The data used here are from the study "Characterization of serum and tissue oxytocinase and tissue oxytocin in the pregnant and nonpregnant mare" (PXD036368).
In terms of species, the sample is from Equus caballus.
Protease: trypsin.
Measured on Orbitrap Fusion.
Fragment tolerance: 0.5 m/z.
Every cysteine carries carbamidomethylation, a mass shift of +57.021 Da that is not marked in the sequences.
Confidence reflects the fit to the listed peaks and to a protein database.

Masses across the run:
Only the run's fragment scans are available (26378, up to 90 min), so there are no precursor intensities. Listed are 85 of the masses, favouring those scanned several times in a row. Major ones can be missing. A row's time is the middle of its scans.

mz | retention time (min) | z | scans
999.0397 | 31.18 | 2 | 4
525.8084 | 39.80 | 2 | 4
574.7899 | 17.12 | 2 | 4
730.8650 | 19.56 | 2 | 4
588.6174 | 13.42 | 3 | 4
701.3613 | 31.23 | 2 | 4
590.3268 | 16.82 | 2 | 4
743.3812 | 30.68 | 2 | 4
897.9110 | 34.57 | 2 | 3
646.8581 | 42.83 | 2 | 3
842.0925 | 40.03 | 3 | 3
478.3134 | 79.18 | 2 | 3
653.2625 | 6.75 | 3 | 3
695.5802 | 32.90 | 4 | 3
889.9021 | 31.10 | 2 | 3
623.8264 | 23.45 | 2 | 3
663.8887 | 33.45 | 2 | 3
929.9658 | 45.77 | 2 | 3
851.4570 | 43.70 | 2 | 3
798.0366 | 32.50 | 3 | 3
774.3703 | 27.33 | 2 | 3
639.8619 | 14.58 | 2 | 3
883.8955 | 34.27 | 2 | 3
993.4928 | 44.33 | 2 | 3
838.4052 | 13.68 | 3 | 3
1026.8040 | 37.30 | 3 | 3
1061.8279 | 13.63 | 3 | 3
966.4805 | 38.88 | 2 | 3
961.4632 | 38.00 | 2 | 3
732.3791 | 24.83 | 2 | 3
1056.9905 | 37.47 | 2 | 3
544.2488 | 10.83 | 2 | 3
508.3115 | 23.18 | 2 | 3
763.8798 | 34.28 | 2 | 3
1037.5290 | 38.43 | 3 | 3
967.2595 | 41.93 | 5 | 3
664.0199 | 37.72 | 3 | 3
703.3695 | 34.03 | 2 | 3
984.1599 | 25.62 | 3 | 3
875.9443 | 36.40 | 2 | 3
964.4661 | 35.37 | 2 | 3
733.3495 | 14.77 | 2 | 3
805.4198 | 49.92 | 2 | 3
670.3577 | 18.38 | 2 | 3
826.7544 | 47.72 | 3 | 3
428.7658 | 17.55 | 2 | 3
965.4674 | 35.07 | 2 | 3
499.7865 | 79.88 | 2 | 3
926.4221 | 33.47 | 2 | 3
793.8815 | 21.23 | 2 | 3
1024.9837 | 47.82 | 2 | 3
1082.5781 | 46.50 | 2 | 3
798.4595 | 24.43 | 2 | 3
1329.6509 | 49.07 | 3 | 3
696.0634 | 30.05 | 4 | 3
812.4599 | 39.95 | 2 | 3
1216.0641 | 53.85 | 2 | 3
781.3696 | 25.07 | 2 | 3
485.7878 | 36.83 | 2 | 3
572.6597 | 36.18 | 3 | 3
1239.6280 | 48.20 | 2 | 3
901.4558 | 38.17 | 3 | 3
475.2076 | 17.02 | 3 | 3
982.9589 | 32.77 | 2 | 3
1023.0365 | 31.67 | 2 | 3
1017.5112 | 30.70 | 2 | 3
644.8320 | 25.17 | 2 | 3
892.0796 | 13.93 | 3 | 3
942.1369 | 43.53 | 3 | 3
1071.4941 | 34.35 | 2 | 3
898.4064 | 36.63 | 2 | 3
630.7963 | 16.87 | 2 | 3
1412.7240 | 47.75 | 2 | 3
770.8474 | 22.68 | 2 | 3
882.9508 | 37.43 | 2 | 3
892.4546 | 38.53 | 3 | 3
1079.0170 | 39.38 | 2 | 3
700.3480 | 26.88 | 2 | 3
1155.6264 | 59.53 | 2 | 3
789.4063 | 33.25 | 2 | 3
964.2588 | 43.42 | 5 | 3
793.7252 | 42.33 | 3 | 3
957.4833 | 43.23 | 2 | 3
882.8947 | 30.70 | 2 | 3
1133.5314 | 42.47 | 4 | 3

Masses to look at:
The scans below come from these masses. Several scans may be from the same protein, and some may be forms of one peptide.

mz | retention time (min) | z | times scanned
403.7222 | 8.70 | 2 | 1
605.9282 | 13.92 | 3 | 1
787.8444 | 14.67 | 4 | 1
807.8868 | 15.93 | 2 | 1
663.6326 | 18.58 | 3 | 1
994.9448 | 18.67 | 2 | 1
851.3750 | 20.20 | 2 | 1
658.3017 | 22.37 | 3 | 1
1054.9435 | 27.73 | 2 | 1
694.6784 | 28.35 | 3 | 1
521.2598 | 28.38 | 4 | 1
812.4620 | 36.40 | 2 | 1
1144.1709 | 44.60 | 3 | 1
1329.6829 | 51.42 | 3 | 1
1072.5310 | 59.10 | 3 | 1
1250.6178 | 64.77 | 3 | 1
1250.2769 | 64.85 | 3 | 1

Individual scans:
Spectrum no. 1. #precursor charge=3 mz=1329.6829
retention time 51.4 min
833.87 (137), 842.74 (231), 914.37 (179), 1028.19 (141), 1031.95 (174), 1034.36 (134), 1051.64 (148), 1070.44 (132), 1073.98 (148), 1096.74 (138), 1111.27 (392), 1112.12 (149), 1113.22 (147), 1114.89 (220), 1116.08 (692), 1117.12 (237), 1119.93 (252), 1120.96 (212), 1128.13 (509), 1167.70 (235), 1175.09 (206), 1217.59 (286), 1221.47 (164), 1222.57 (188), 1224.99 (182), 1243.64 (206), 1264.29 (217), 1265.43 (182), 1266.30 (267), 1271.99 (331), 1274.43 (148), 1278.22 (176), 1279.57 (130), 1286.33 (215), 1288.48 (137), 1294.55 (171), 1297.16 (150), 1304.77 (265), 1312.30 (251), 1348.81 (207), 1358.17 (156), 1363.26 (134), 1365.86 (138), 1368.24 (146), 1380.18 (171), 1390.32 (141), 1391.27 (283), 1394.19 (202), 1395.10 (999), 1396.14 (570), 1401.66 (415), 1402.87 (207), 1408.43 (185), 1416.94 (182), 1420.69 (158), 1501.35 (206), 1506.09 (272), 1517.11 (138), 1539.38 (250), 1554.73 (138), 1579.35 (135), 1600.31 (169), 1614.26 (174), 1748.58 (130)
Fragment assignments: none
Best match: unassigned

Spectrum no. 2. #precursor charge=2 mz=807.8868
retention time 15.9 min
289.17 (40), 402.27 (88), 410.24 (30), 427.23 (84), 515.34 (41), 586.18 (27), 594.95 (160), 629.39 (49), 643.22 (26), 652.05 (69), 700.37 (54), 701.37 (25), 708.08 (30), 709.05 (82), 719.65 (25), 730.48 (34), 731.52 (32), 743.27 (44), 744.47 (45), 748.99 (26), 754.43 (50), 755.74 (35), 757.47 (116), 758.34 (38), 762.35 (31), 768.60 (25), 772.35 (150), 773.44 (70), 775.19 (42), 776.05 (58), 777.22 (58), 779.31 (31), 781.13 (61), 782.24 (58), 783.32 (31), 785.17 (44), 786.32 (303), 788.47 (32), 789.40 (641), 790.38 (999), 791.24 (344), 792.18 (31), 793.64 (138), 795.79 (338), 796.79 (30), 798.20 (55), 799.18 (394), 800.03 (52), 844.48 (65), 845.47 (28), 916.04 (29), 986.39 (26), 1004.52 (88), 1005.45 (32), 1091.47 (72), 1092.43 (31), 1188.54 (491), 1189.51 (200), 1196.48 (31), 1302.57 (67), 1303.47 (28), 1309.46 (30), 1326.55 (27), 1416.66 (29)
Fragment assignments: {"289.17": "y_2", "402.27": "y_3", "410.24": "b_4-NH3", "427.23": "b_4", "515.34": "y_4", "594.95": "y_10++", "629.39": "y_5", "709.05": "y_12++", "730.48": "y_6", "757.47": "y_13++", "799.18": "p-H2O++", "844.48": "y_7", "845.47": "y_7 isotope", "986.39": "b_9", "1004.52": "y_8", "1005.45": "y_8 isotope", "1091.47": "y_9", "1092.43": "y_9 isotope", "1188.54": "y_10", "1189.51": "y_10 isotope", "1196.48": "b_11-NH3", "1302.57": "y_11", "1303.47": "y_11 isotope", "1326.55": "b_12", "1416.66": "y_12"}
Best match: TPNNPSCNTNLINR (confidence 0.99)

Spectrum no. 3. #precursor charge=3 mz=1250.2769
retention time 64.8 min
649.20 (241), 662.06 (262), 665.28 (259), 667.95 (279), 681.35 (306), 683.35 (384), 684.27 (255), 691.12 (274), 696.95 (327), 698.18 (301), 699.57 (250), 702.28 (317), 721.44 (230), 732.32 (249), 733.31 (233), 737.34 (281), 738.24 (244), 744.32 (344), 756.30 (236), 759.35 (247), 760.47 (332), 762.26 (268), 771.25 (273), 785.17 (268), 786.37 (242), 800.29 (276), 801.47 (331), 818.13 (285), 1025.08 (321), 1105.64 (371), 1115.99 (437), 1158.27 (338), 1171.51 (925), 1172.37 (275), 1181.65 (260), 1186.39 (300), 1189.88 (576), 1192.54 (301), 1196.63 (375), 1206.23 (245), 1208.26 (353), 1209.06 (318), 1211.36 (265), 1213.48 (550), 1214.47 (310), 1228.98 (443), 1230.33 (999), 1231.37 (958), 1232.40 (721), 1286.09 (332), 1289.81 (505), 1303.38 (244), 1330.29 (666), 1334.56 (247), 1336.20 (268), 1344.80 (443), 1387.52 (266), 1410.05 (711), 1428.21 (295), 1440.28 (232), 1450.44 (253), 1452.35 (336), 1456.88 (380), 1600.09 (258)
Fragment assignments: {"667.95": "y_12++", "1158.27": "y_20++", "1171.51": "y_11", "1172.37": "y_11 isotope", "1186.39": "y_21++", "1208.26": "b_23++", "1230.33": "y_22++", "1289.81": "b_24++", "1330.29": "y_24++", "1334.56": "y_12", "1440.28": "y_26++", "1452.35": "b_27++", "1600.09": "y_29++"}
Best match: LGLPGLATFGYSLSGQM[Oxidation]DVDDNFYPDLLVGSLSDR (confidence 0.85)

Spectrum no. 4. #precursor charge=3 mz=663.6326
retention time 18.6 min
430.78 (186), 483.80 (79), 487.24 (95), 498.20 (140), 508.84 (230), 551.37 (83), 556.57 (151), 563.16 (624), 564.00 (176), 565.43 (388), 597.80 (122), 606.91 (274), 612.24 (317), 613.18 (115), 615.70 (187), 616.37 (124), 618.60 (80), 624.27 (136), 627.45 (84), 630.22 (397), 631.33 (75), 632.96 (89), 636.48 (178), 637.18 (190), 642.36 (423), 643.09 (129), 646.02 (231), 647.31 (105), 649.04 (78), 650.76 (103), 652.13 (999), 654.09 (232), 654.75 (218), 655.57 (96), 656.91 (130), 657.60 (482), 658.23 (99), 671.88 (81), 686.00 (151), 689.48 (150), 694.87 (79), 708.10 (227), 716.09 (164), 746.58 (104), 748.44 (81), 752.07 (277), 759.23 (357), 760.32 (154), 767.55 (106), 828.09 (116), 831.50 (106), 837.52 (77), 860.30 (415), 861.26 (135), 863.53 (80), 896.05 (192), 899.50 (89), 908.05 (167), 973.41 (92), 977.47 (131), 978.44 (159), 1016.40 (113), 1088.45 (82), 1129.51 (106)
Fragment assignments: {"430.78": "y_6++", "498.20": "y_3", "508.84": "b_9++", "565.43": "b_10++", "612.24": "y_4", "613.18": "y_4 isotope", "615.70": "b_11++", "630.22": "y_15+++", "637.18": "y_10++", "657.60": "p-H2O+++", "686.00": "y_11++", "689.48": "b_12++", "746.58": "b_13++", "759.23": "y_5", "760.32": "y_5 isotope", "767.55": "y_12++", "828.09": "b_14++", "831.50": "y_13++", "860.30": "y_6", "861.26": "y_6 isotope", "896.05": "y_14++", "908.05": "b_15++", "973.41": "y_7", "1016.40": "b_9", "1088.45": "y_8", "1129.51": "b_10"}
Best match: TPEKYPNADLTM[Oxidation]NYCR (confidence 0.99)

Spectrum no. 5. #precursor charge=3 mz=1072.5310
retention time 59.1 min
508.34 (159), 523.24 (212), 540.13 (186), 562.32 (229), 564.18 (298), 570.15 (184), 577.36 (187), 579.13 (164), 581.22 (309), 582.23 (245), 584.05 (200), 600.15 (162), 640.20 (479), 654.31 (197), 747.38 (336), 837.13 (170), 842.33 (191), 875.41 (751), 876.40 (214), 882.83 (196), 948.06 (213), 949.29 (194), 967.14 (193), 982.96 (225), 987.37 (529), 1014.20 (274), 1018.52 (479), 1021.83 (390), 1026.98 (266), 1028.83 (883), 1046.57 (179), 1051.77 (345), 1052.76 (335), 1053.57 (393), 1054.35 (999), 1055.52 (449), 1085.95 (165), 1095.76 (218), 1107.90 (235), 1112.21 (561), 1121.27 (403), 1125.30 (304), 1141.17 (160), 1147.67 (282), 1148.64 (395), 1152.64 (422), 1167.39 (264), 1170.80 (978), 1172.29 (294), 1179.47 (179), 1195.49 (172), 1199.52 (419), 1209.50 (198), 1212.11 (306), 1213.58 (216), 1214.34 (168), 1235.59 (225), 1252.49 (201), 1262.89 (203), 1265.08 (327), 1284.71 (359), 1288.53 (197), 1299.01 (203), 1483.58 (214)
Fragment assignments: {"747.38": "y_7", "875.41": "y_9", "876.40": "y_9 isotope", "1028.83": "b_20++", "1085.95": "b_21++", "1112.21": "b_22-H2O++", "1121.27": "b_22++", "1170.80": "b_23++", "1199.52": "b_24++", "1252.49": "b_13"}
Best match: SAFGFSVASIGDINQDGFQDIAVGAPFEGLGK via the M+1 peak (confidence 0.55)

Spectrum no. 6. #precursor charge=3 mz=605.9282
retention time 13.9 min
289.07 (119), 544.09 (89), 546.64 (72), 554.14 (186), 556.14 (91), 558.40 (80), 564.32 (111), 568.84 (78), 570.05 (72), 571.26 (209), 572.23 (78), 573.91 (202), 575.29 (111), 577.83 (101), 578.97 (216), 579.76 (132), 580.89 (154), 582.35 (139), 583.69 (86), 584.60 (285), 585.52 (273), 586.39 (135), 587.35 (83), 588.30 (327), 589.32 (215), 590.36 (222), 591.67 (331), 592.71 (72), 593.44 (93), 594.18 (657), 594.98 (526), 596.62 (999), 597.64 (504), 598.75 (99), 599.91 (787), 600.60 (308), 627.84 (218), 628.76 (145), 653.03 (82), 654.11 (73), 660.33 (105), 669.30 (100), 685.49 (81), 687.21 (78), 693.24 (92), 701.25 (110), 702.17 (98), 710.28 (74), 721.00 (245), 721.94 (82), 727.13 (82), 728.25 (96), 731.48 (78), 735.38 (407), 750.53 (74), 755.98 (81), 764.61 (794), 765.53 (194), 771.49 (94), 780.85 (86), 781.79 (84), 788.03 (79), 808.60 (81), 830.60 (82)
Fragment assignments: {"289.07": "b_2", "584.60": "y_9++", "599.91": "p-H2O+++", "627.84": "y_10++", "721.00": "y_11++", "735.38": "y_5", "764.61": "y_12++", "771.49": "b_12++"}
Best match: CQSWSSM[Oxidation]TPHWHQK (confidence 0.98)

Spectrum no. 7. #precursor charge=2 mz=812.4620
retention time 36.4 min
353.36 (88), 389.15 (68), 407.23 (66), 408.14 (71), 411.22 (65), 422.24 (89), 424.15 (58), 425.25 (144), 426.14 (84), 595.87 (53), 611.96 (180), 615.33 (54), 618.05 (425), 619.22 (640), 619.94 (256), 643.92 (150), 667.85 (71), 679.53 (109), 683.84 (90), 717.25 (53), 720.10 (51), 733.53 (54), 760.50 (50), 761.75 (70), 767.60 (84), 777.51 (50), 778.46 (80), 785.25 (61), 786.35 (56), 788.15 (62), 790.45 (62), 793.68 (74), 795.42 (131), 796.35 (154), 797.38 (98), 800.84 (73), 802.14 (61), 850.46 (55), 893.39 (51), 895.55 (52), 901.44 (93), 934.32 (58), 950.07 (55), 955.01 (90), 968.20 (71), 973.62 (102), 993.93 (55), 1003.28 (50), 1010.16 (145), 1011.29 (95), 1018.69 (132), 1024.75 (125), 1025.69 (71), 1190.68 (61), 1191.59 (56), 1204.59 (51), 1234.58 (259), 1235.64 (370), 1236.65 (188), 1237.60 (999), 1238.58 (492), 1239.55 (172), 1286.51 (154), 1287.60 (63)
Fragment assignments: none
Best match: no confident match

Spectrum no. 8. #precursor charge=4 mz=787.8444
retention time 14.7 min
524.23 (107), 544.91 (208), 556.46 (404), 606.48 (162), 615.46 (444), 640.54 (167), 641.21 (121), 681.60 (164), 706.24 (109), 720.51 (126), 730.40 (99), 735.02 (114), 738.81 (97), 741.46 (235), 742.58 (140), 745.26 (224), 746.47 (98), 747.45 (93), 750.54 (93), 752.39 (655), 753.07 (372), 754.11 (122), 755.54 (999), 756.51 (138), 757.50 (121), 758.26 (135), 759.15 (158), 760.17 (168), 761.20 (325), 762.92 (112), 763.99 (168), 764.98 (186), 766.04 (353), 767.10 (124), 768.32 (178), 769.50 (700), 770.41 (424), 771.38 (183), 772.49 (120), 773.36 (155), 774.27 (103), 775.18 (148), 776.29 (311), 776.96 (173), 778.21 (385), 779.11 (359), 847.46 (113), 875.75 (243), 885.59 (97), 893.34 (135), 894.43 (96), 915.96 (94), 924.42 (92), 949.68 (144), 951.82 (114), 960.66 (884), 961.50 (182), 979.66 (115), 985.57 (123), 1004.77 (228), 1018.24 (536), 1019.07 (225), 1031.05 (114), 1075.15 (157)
Fragment assignments: {"524.23": "b_5", "615.46": "b_11++", "738.81": "y_14++", "778.21": "b_21+++", "847.46": "y_16++", "960.66": "y_18++", "1018.24": "y_19++", "1031.05": "b_19++", "1075.15": "y_20++"}
Best match: HGTIDTSCKNDPEGCDASDDREAVNLSGK (confidence 0.99)

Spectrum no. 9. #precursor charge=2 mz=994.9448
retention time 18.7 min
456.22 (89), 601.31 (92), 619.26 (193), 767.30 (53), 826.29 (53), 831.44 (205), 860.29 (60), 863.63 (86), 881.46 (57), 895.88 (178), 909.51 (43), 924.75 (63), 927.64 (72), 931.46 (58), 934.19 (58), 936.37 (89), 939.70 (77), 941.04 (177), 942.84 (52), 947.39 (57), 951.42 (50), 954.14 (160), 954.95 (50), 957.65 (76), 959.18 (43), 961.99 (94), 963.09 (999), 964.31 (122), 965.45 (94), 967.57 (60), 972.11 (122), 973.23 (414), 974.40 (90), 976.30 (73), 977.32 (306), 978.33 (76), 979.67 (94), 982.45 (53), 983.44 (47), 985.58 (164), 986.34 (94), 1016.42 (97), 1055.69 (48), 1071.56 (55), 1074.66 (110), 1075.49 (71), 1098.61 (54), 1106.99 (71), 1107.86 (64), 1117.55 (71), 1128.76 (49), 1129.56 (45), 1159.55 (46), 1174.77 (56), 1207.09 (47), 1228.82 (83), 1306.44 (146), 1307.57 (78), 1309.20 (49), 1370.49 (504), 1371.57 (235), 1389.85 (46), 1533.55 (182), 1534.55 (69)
The same neutral mass as scan 4, in a different charge state and at about the same time. Shared peaks include that scan's b_9, y_6, y_7, y_12++, y_13++ and y_14++.
Fragment assignments: {"456.22": "b_4", "601.31": "b_5-H2O", "619.26": "b_5", "767.30": "y_12++", "831.44": "y_13++", "860.29": "y_6", "895.88": "y_14++", "973.23": "y_7", "974.40": "y_7 isotope", "1016.42": "b_9", "1159.55": "y_9", "1370.49": "y_11", "1371.57": "y_11 isotope", "1533.55": "y_12", "1534.55": "y_12 isotope"}
Best match: TPEKYPNADLTM[Oxidation]NYCR (confidence 0.90)

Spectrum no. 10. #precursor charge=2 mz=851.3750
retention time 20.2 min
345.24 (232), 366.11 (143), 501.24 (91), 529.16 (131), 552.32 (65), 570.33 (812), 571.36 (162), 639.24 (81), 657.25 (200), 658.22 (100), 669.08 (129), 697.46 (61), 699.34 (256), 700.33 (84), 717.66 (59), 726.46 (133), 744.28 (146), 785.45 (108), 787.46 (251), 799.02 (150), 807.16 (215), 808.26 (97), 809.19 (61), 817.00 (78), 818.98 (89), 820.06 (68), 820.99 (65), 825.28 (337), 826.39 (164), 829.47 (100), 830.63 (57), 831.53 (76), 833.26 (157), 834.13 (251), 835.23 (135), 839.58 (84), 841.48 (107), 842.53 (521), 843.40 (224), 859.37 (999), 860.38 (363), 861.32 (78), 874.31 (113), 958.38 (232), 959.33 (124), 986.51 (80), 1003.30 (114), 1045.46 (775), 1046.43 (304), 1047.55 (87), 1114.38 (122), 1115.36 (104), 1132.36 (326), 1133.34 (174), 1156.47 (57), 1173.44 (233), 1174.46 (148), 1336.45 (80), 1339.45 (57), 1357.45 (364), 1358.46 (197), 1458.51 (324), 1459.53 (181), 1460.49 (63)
Fragment assignments: {"345.24": "y_3", "366.11": "b_3", "501.24": "a_4", "529.16": "b_4", "552.32": "y_6-H2O", "570.33": "y_6", "571.36": "y_6 isotope", "639.24": "b_5-H2O", "657.25": "b_5", "658.22": "b_5 isotope", "669.08": "y_12++", "699.34": "y_7", "700.33": "y_7 isotope", "726.46": "y_13++", "744.28": "b_6", "799.02": "y_14-H2O++", "825.28": "b_7-H2O", "826.39": "b_7-H2O isotope", "842.53": "p-H2O++", "859.37": "y_8", "860.38": "y_8 isotope", "958.38": "y_9", "959.33": "y_9 isotope", "1003.30": "b_8", "1045.46": "y_10", "1046.43": "y_10 isotope", "1114.38": "b_9-H2O", "1132.36": "b_9", "1133.34": "b_9 isotope", "1156.47": "y_11-NH3", "1173.44": "y_11", "1174.46": "y_11 isotope", "1336.45": "y_12", "1339.45": "b_12-H2O", "1357.45": "b_12", "1358.46": "b_12 isotope", "1458.51": "b_13", "1459.53": "b_13 isotope"}
Best match: SYDYQSVCEPGATPK (confidence 0.99)

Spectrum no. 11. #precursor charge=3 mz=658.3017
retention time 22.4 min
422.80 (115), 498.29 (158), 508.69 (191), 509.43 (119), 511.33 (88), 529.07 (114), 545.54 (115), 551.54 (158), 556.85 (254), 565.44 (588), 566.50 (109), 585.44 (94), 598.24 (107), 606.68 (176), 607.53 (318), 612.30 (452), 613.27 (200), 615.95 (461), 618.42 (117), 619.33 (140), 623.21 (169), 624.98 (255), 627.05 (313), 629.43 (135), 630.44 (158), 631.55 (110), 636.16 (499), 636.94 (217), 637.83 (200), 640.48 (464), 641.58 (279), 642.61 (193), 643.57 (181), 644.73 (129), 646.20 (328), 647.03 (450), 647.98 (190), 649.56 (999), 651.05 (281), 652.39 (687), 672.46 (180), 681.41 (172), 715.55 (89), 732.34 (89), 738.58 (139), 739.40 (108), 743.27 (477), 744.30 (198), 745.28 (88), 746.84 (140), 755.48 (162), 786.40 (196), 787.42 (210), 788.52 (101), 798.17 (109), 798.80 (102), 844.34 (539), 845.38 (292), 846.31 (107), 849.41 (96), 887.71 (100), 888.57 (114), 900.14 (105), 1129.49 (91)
Compared with scan 4, the neutral mass is about 15.99 Da lighter. The peaks in common include scan 4's b_9++, b_10, b_10++, b_11++, y_3 and y_4. Shifted by that mass, divided by the ion's charge: that scan's b_12++ to 681.41, b_13++ to 738.58, b_15++ to 900.14, y_5 to 743.27, y_6 to 844.34.
Fragment assignments: {"498.29": "y_3", "508.69": "b_9++", "565.44": "b_10++", "612.30": "y_4", "613.27": "y_4 isotope", "615.95": "b_11++", "619.33": "b_5", "629.43": "y_10++", "652.39": "p-H2O+++", "681.41": "b_12++", "738.58": "b_13++", "743.27": "y_5", "744.30": "y_5 isotope", "844.34": "y_6", "845.38": "y_6 isotope", "900.14": "b_15++", "1129.49": "b_10"}
Best match: TPEKYPNADLTMNYCR (confidence 0.99)

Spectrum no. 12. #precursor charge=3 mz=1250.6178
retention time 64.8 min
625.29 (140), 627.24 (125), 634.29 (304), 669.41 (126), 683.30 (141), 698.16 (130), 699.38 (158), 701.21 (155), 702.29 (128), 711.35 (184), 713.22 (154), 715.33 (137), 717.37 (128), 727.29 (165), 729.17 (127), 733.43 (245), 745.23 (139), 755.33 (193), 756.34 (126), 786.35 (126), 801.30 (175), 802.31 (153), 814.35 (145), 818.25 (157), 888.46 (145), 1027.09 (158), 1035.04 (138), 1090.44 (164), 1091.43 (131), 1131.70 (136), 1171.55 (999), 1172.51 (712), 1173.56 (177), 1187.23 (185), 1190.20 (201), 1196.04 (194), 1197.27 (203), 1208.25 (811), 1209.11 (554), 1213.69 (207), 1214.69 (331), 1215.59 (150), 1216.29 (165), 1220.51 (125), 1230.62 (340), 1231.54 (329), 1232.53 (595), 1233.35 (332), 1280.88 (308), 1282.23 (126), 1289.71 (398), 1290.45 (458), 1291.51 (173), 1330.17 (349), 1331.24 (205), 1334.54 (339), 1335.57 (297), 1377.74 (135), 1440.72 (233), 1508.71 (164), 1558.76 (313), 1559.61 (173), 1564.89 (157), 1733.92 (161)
Fragment assignments: {"634.29": "y_6", "715.33": "y_7-H2O", "733.43": "y_7", "1090.44": "b_11", "1091.43": "b_11 isotope", "1171.55": "y_11", "1172.51": "y_11 isotope", "1208.25": "b_23++", "1289.71": "b_24++", "1290.45": "b_13", "1291.51": "b_13 isotope", "1330.17": "y_24++", "1334.54": "y_12", "1335.57": "y_12 isotope", "1377.74": "b_14", "1508.71": "b_28++"}
Best match: LGLPGLATFGYSLSGQM[Oxidation]DVDDNFYPDLLVGSLSDR via the M+1 peak (confidence 0.40); LGLPGLATFGYSLSGQM[Oxidation]DVDDN[Deamidated]FYPDLLVGSLSDR (confidence 0.15)
The extra dalton could be deamidation or an isotope peak.

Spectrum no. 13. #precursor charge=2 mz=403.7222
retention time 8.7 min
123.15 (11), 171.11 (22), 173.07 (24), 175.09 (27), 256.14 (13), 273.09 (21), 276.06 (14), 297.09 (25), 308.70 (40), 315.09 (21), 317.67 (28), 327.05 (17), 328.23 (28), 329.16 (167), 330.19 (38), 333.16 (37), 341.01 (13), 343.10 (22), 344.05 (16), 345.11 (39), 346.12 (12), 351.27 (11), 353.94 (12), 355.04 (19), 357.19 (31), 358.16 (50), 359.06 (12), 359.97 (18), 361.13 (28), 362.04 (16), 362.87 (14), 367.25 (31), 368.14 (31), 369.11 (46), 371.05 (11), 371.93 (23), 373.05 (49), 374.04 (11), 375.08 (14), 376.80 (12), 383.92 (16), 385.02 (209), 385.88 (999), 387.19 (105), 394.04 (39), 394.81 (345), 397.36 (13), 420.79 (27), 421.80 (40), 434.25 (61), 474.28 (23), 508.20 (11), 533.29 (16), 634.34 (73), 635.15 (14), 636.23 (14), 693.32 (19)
Fragment assignments: {"173.07": "b_2", "175.09": "y_1", "315.09": "y_3-H2O", "317.67": "y_6++", "333.16": "y_3", "368.14": "y_7++", "373.05": "b_4", "374.04": "b_4 isotope", "394.81": "p-H2O++", "434.25": "y_4", "474.28": "b_5", "634.34": "y_6", "635.15": "y_6 isotope"}
Best match: ATTVTGTR (confidence 0.99)

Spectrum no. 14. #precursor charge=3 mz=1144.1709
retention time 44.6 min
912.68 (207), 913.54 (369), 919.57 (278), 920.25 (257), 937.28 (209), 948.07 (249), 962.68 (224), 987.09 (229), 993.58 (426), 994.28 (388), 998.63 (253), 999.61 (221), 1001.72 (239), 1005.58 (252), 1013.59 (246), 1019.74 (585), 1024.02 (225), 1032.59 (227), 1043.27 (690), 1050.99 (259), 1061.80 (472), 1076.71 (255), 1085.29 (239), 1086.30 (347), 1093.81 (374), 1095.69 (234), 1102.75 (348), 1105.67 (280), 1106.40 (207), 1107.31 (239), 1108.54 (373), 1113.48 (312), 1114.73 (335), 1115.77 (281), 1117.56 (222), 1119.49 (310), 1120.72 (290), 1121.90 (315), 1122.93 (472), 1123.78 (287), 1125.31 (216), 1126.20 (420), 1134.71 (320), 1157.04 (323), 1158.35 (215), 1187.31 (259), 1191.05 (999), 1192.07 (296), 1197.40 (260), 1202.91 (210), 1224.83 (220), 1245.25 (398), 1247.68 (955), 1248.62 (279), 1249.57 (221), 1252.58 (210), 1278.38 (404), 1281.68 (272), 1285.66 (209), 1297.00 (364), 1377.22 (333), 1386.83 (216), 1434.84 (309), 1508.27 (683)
Fragment assignments: {"937.28": "b_8", "962.68": "y_16++", "1019.74": "y_18++", "1107.31": "b_20++", "1134.71": "y_20++", "1191.05": "y_21++", "1247.68": "y_22++", "1278.38": "b_11", "1297.00": "y_23++", "1377.22": "y_24++", "1434.84": "y_25++", "1508.27": "y_26++"}
Best match: NSDVM[Oxidation]DCVILDDGGFLLM[Oxidation]ANHDDYTNQIGR (confidence 0.90)

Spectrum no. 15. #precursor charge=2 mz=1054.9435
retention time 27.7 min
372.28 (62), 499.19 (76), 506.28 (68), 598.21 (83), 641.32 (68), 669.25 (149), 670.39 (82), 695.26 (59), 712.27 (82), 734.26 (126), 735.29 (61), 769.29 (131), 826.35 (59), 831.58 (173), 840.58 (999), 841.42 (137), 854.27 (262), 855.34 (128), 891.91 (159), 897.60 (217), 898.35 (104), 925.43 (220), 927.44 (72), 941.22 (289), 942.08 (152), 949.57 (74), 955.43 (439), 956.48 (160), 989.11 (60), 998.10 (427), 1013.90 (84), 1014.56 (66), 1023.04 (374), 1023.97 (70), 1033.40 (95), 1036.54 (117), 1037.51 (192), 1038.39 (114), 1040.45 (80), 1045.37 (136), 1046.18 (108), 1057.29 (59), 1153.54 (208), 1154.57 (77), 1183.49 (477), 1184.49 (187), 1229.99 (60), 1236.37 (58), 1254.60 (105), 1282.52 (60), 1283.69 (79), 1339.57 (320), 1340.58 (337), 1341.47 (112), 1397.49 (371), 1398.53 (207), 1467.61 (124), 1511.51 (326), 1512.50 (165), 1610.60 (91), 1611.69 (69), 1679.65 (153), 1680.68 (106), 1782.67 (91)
Fragment assignments: {"372.28": "y_3", "499.19": "b_5", "598.21": "b_6", "695.26": "b_7-NH3", "712.27": "b_7", "734.26": "y_6", "735.29": "y_6 isotope", "769.29": "b_8", "891.91": "y_15++", "897.60": "y_7", "949.57": "y_16++", "989.11": "y_17-H2O++", "998.10": "y_17++", "1040.45": "y_8-NH3", "1057.29": "y_8", "1340.58": "y_10", "1341.47": "y_10 isotope", "1397.49": "y_11", "1398.53": "y_11 isotope", "1511.51": "y_12", "1512.50": "y_12 isotope", "1610.60": "y_13", "1611.69": "y_13 isotope", "1782.67": "y_15"}
Best match: NPDGDVNGPWCYTM[Oxidation]NPQK (confidence 0.99)

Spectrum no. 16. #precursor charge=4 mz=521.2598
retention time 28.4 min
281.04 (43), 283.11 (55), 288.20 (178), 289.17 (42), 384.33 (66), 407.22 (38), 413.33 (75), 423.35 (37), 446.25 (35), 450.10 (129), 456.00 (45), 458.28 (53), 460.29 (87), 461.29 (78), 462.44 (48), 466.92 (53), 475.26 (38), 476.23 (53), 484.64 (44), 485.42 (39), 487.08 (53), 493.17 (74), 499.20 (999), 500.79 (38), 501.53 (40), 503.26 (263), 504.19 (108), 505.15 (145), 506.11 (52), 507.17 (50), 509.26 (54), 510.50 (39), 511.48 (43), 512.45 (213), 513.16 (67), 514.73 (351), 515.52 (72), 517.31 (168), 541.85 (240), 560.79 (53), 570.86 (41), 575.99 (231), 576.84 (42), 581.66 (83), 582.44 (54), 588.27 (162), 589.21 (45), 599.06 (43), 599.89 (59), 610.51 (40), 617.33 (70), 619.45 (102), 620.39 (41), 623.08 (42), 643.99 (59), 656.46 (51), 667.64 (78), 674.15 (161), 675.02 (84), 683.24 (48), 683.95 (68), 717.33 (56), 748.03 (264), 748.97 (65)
Fragment assignments: {"288.20": "y_2", "460.29": "y_4", "499.20": "b_13+++", "514.73": "y_10-H2O++ or y_10-NH3++", "517.31": "y_5", "541.85": "b_15+++", "575.99": "b_10++", "588.27": "y_6", "619.45": "b_11++", "717.33": "y_7", "748.03": "b_13++"}
Best match: HQHM[Oxidation]GAVFLLSQEAGGDLR (confidence 0.99)

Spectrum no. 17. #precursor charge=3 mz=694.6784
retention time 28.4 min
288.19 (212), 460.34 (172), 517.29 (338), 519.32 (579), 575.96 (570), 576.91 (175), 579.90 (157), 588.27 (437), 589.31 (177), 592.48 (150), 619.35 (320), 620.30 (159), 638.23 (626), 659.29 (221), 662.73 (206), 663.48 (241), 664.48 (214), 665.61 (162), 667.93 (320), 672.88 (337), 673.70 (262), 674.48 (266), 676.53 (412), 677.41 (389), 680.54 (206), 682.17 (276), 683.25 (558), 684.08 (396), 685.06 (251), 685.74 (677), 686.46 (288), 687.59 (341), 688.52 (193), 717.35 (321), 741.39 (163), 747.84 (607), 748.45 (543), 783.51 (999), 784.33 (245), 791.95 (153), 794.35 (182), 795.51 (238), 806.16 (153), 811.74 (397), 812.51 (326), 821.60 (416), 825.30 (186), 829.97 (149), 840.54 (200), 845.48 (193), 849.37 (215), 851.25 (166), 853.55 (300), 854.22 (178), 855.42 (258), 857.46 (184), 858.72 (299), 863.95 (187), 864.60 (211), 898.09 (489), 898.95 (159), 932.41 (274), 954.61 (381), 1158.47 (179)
Same neutral mass as scan 16, in a different charge state and at about the same time. The peaks in common include scan 16's b_10++, b_11++, b_13++, y_2, y_4, y_5, y_6 and y_7.
Fragment assignments: {"288.19": "y_2", "460.34": "y_4", "517.29": "y_5", "519.32": "b_9++", "575.96": "b_10++", "579.90": "y_11++", "588.27": "y_6", "589.31": "y_6 isotope", "619.35": "b_11++", "674.48": "b_12-H2O++", "683.25": "b_12++", "717.35": "y_7", "747.84": "b_13++", "783.51": "b_14++", "811.74": "b_15++", "840.54": "y_16++ or b_16++", "845.48": "y_8", "898.09": "b_17++", "932.41": "y_9", "954.61": "b_18++", "1158.47": "y_11"}
Best match: HQHM[Oxidation]GAVFLLSQEAGGDLR (confidence 0.99)

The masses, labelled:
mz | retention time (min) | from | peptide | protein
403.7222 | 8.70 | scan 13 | ATTVTGTR | PLG
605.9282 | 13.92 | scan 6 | CQSWSSM[Oxidation]TPHWHQK | PLG
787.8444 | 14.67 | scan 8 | HGTIDTSCKNDPEGCDASDDREAVNLSGK | NFKB1
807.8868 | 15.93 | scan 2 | TPNNPSCNTNLINR | CACNA2D1
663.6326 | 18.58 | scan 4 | TPEKYPNADLTM[Oxidation]NYCR | PLG
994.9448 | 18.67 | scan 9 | TPEKYPNADLTM[Oxidation]NYCR | PLG
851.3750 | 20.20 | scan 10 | SYDYQSVCEPGATPK | CACNA2D1
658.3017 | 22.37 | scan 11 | TPEKYPNADLTMNYCR | PLG
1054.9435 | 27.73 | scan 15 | NPDGDVNGPWCYTM[Oxidation]NPQK | PLG
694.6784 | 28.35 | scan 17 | HQHM[Oxidation]GAVFLLSQEAGGDLR | ITGA3
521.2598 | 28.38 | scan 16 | HQHM[Oxidation]GAVFLLSQEAGGDLR | ITGA3
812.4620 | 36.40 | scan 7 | unknown | -
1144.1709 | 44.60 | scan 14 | NSDVM[Oxidation]DCVILDDGGFLLM[Oxidation]ANHDDYTNQIGR | CACNA2D1
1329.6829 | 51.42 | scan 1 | unknown | -
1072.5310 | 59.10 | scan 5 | SAFGFSVASIGDINQDGFQDIAVGAPFEGLGK via the M+1 peak (uncertain) | ITGA3, if the peptide is right
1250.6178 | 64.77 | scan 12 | LGLPGLATFGYSLSGQM[Oxidation]DVDDNFYPDLLVGSLSDR via the M+1 peak (only a guess) | ITGA3, if the peptide is right
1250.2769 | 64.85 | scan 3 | LGLPGLATFGYSLSGQM[Oxidation]DVDDNFYPDLLVGSLSDR | ITGA3

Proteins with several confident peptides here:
- Scans 2, 10 and 14: 3 peptides of Calcium voltage-gated channel auxiliary subunit alpha2delta 1 (CACNA2D1, A0A3Q2H0H3). These scans cover residues 691-704, 844-873 and 897-911 of its 1103 residues.
- Scans 3, 16 and 17: 2 peptides of Integrin alpha-3 (ITGA3, A0A3Q2HPF0). These scans cover residues 310-328 and 457-491 of its 1086 residues. Scans 5 and 12 may belong here too.
- Scans 4, 6, 9, 11, 13 and 15: 4 peptides of Plasminogen (PLG, A0A9L0SQ87). These scans cover residues 465-494, 562-569 and 601-618 of its 878 residues.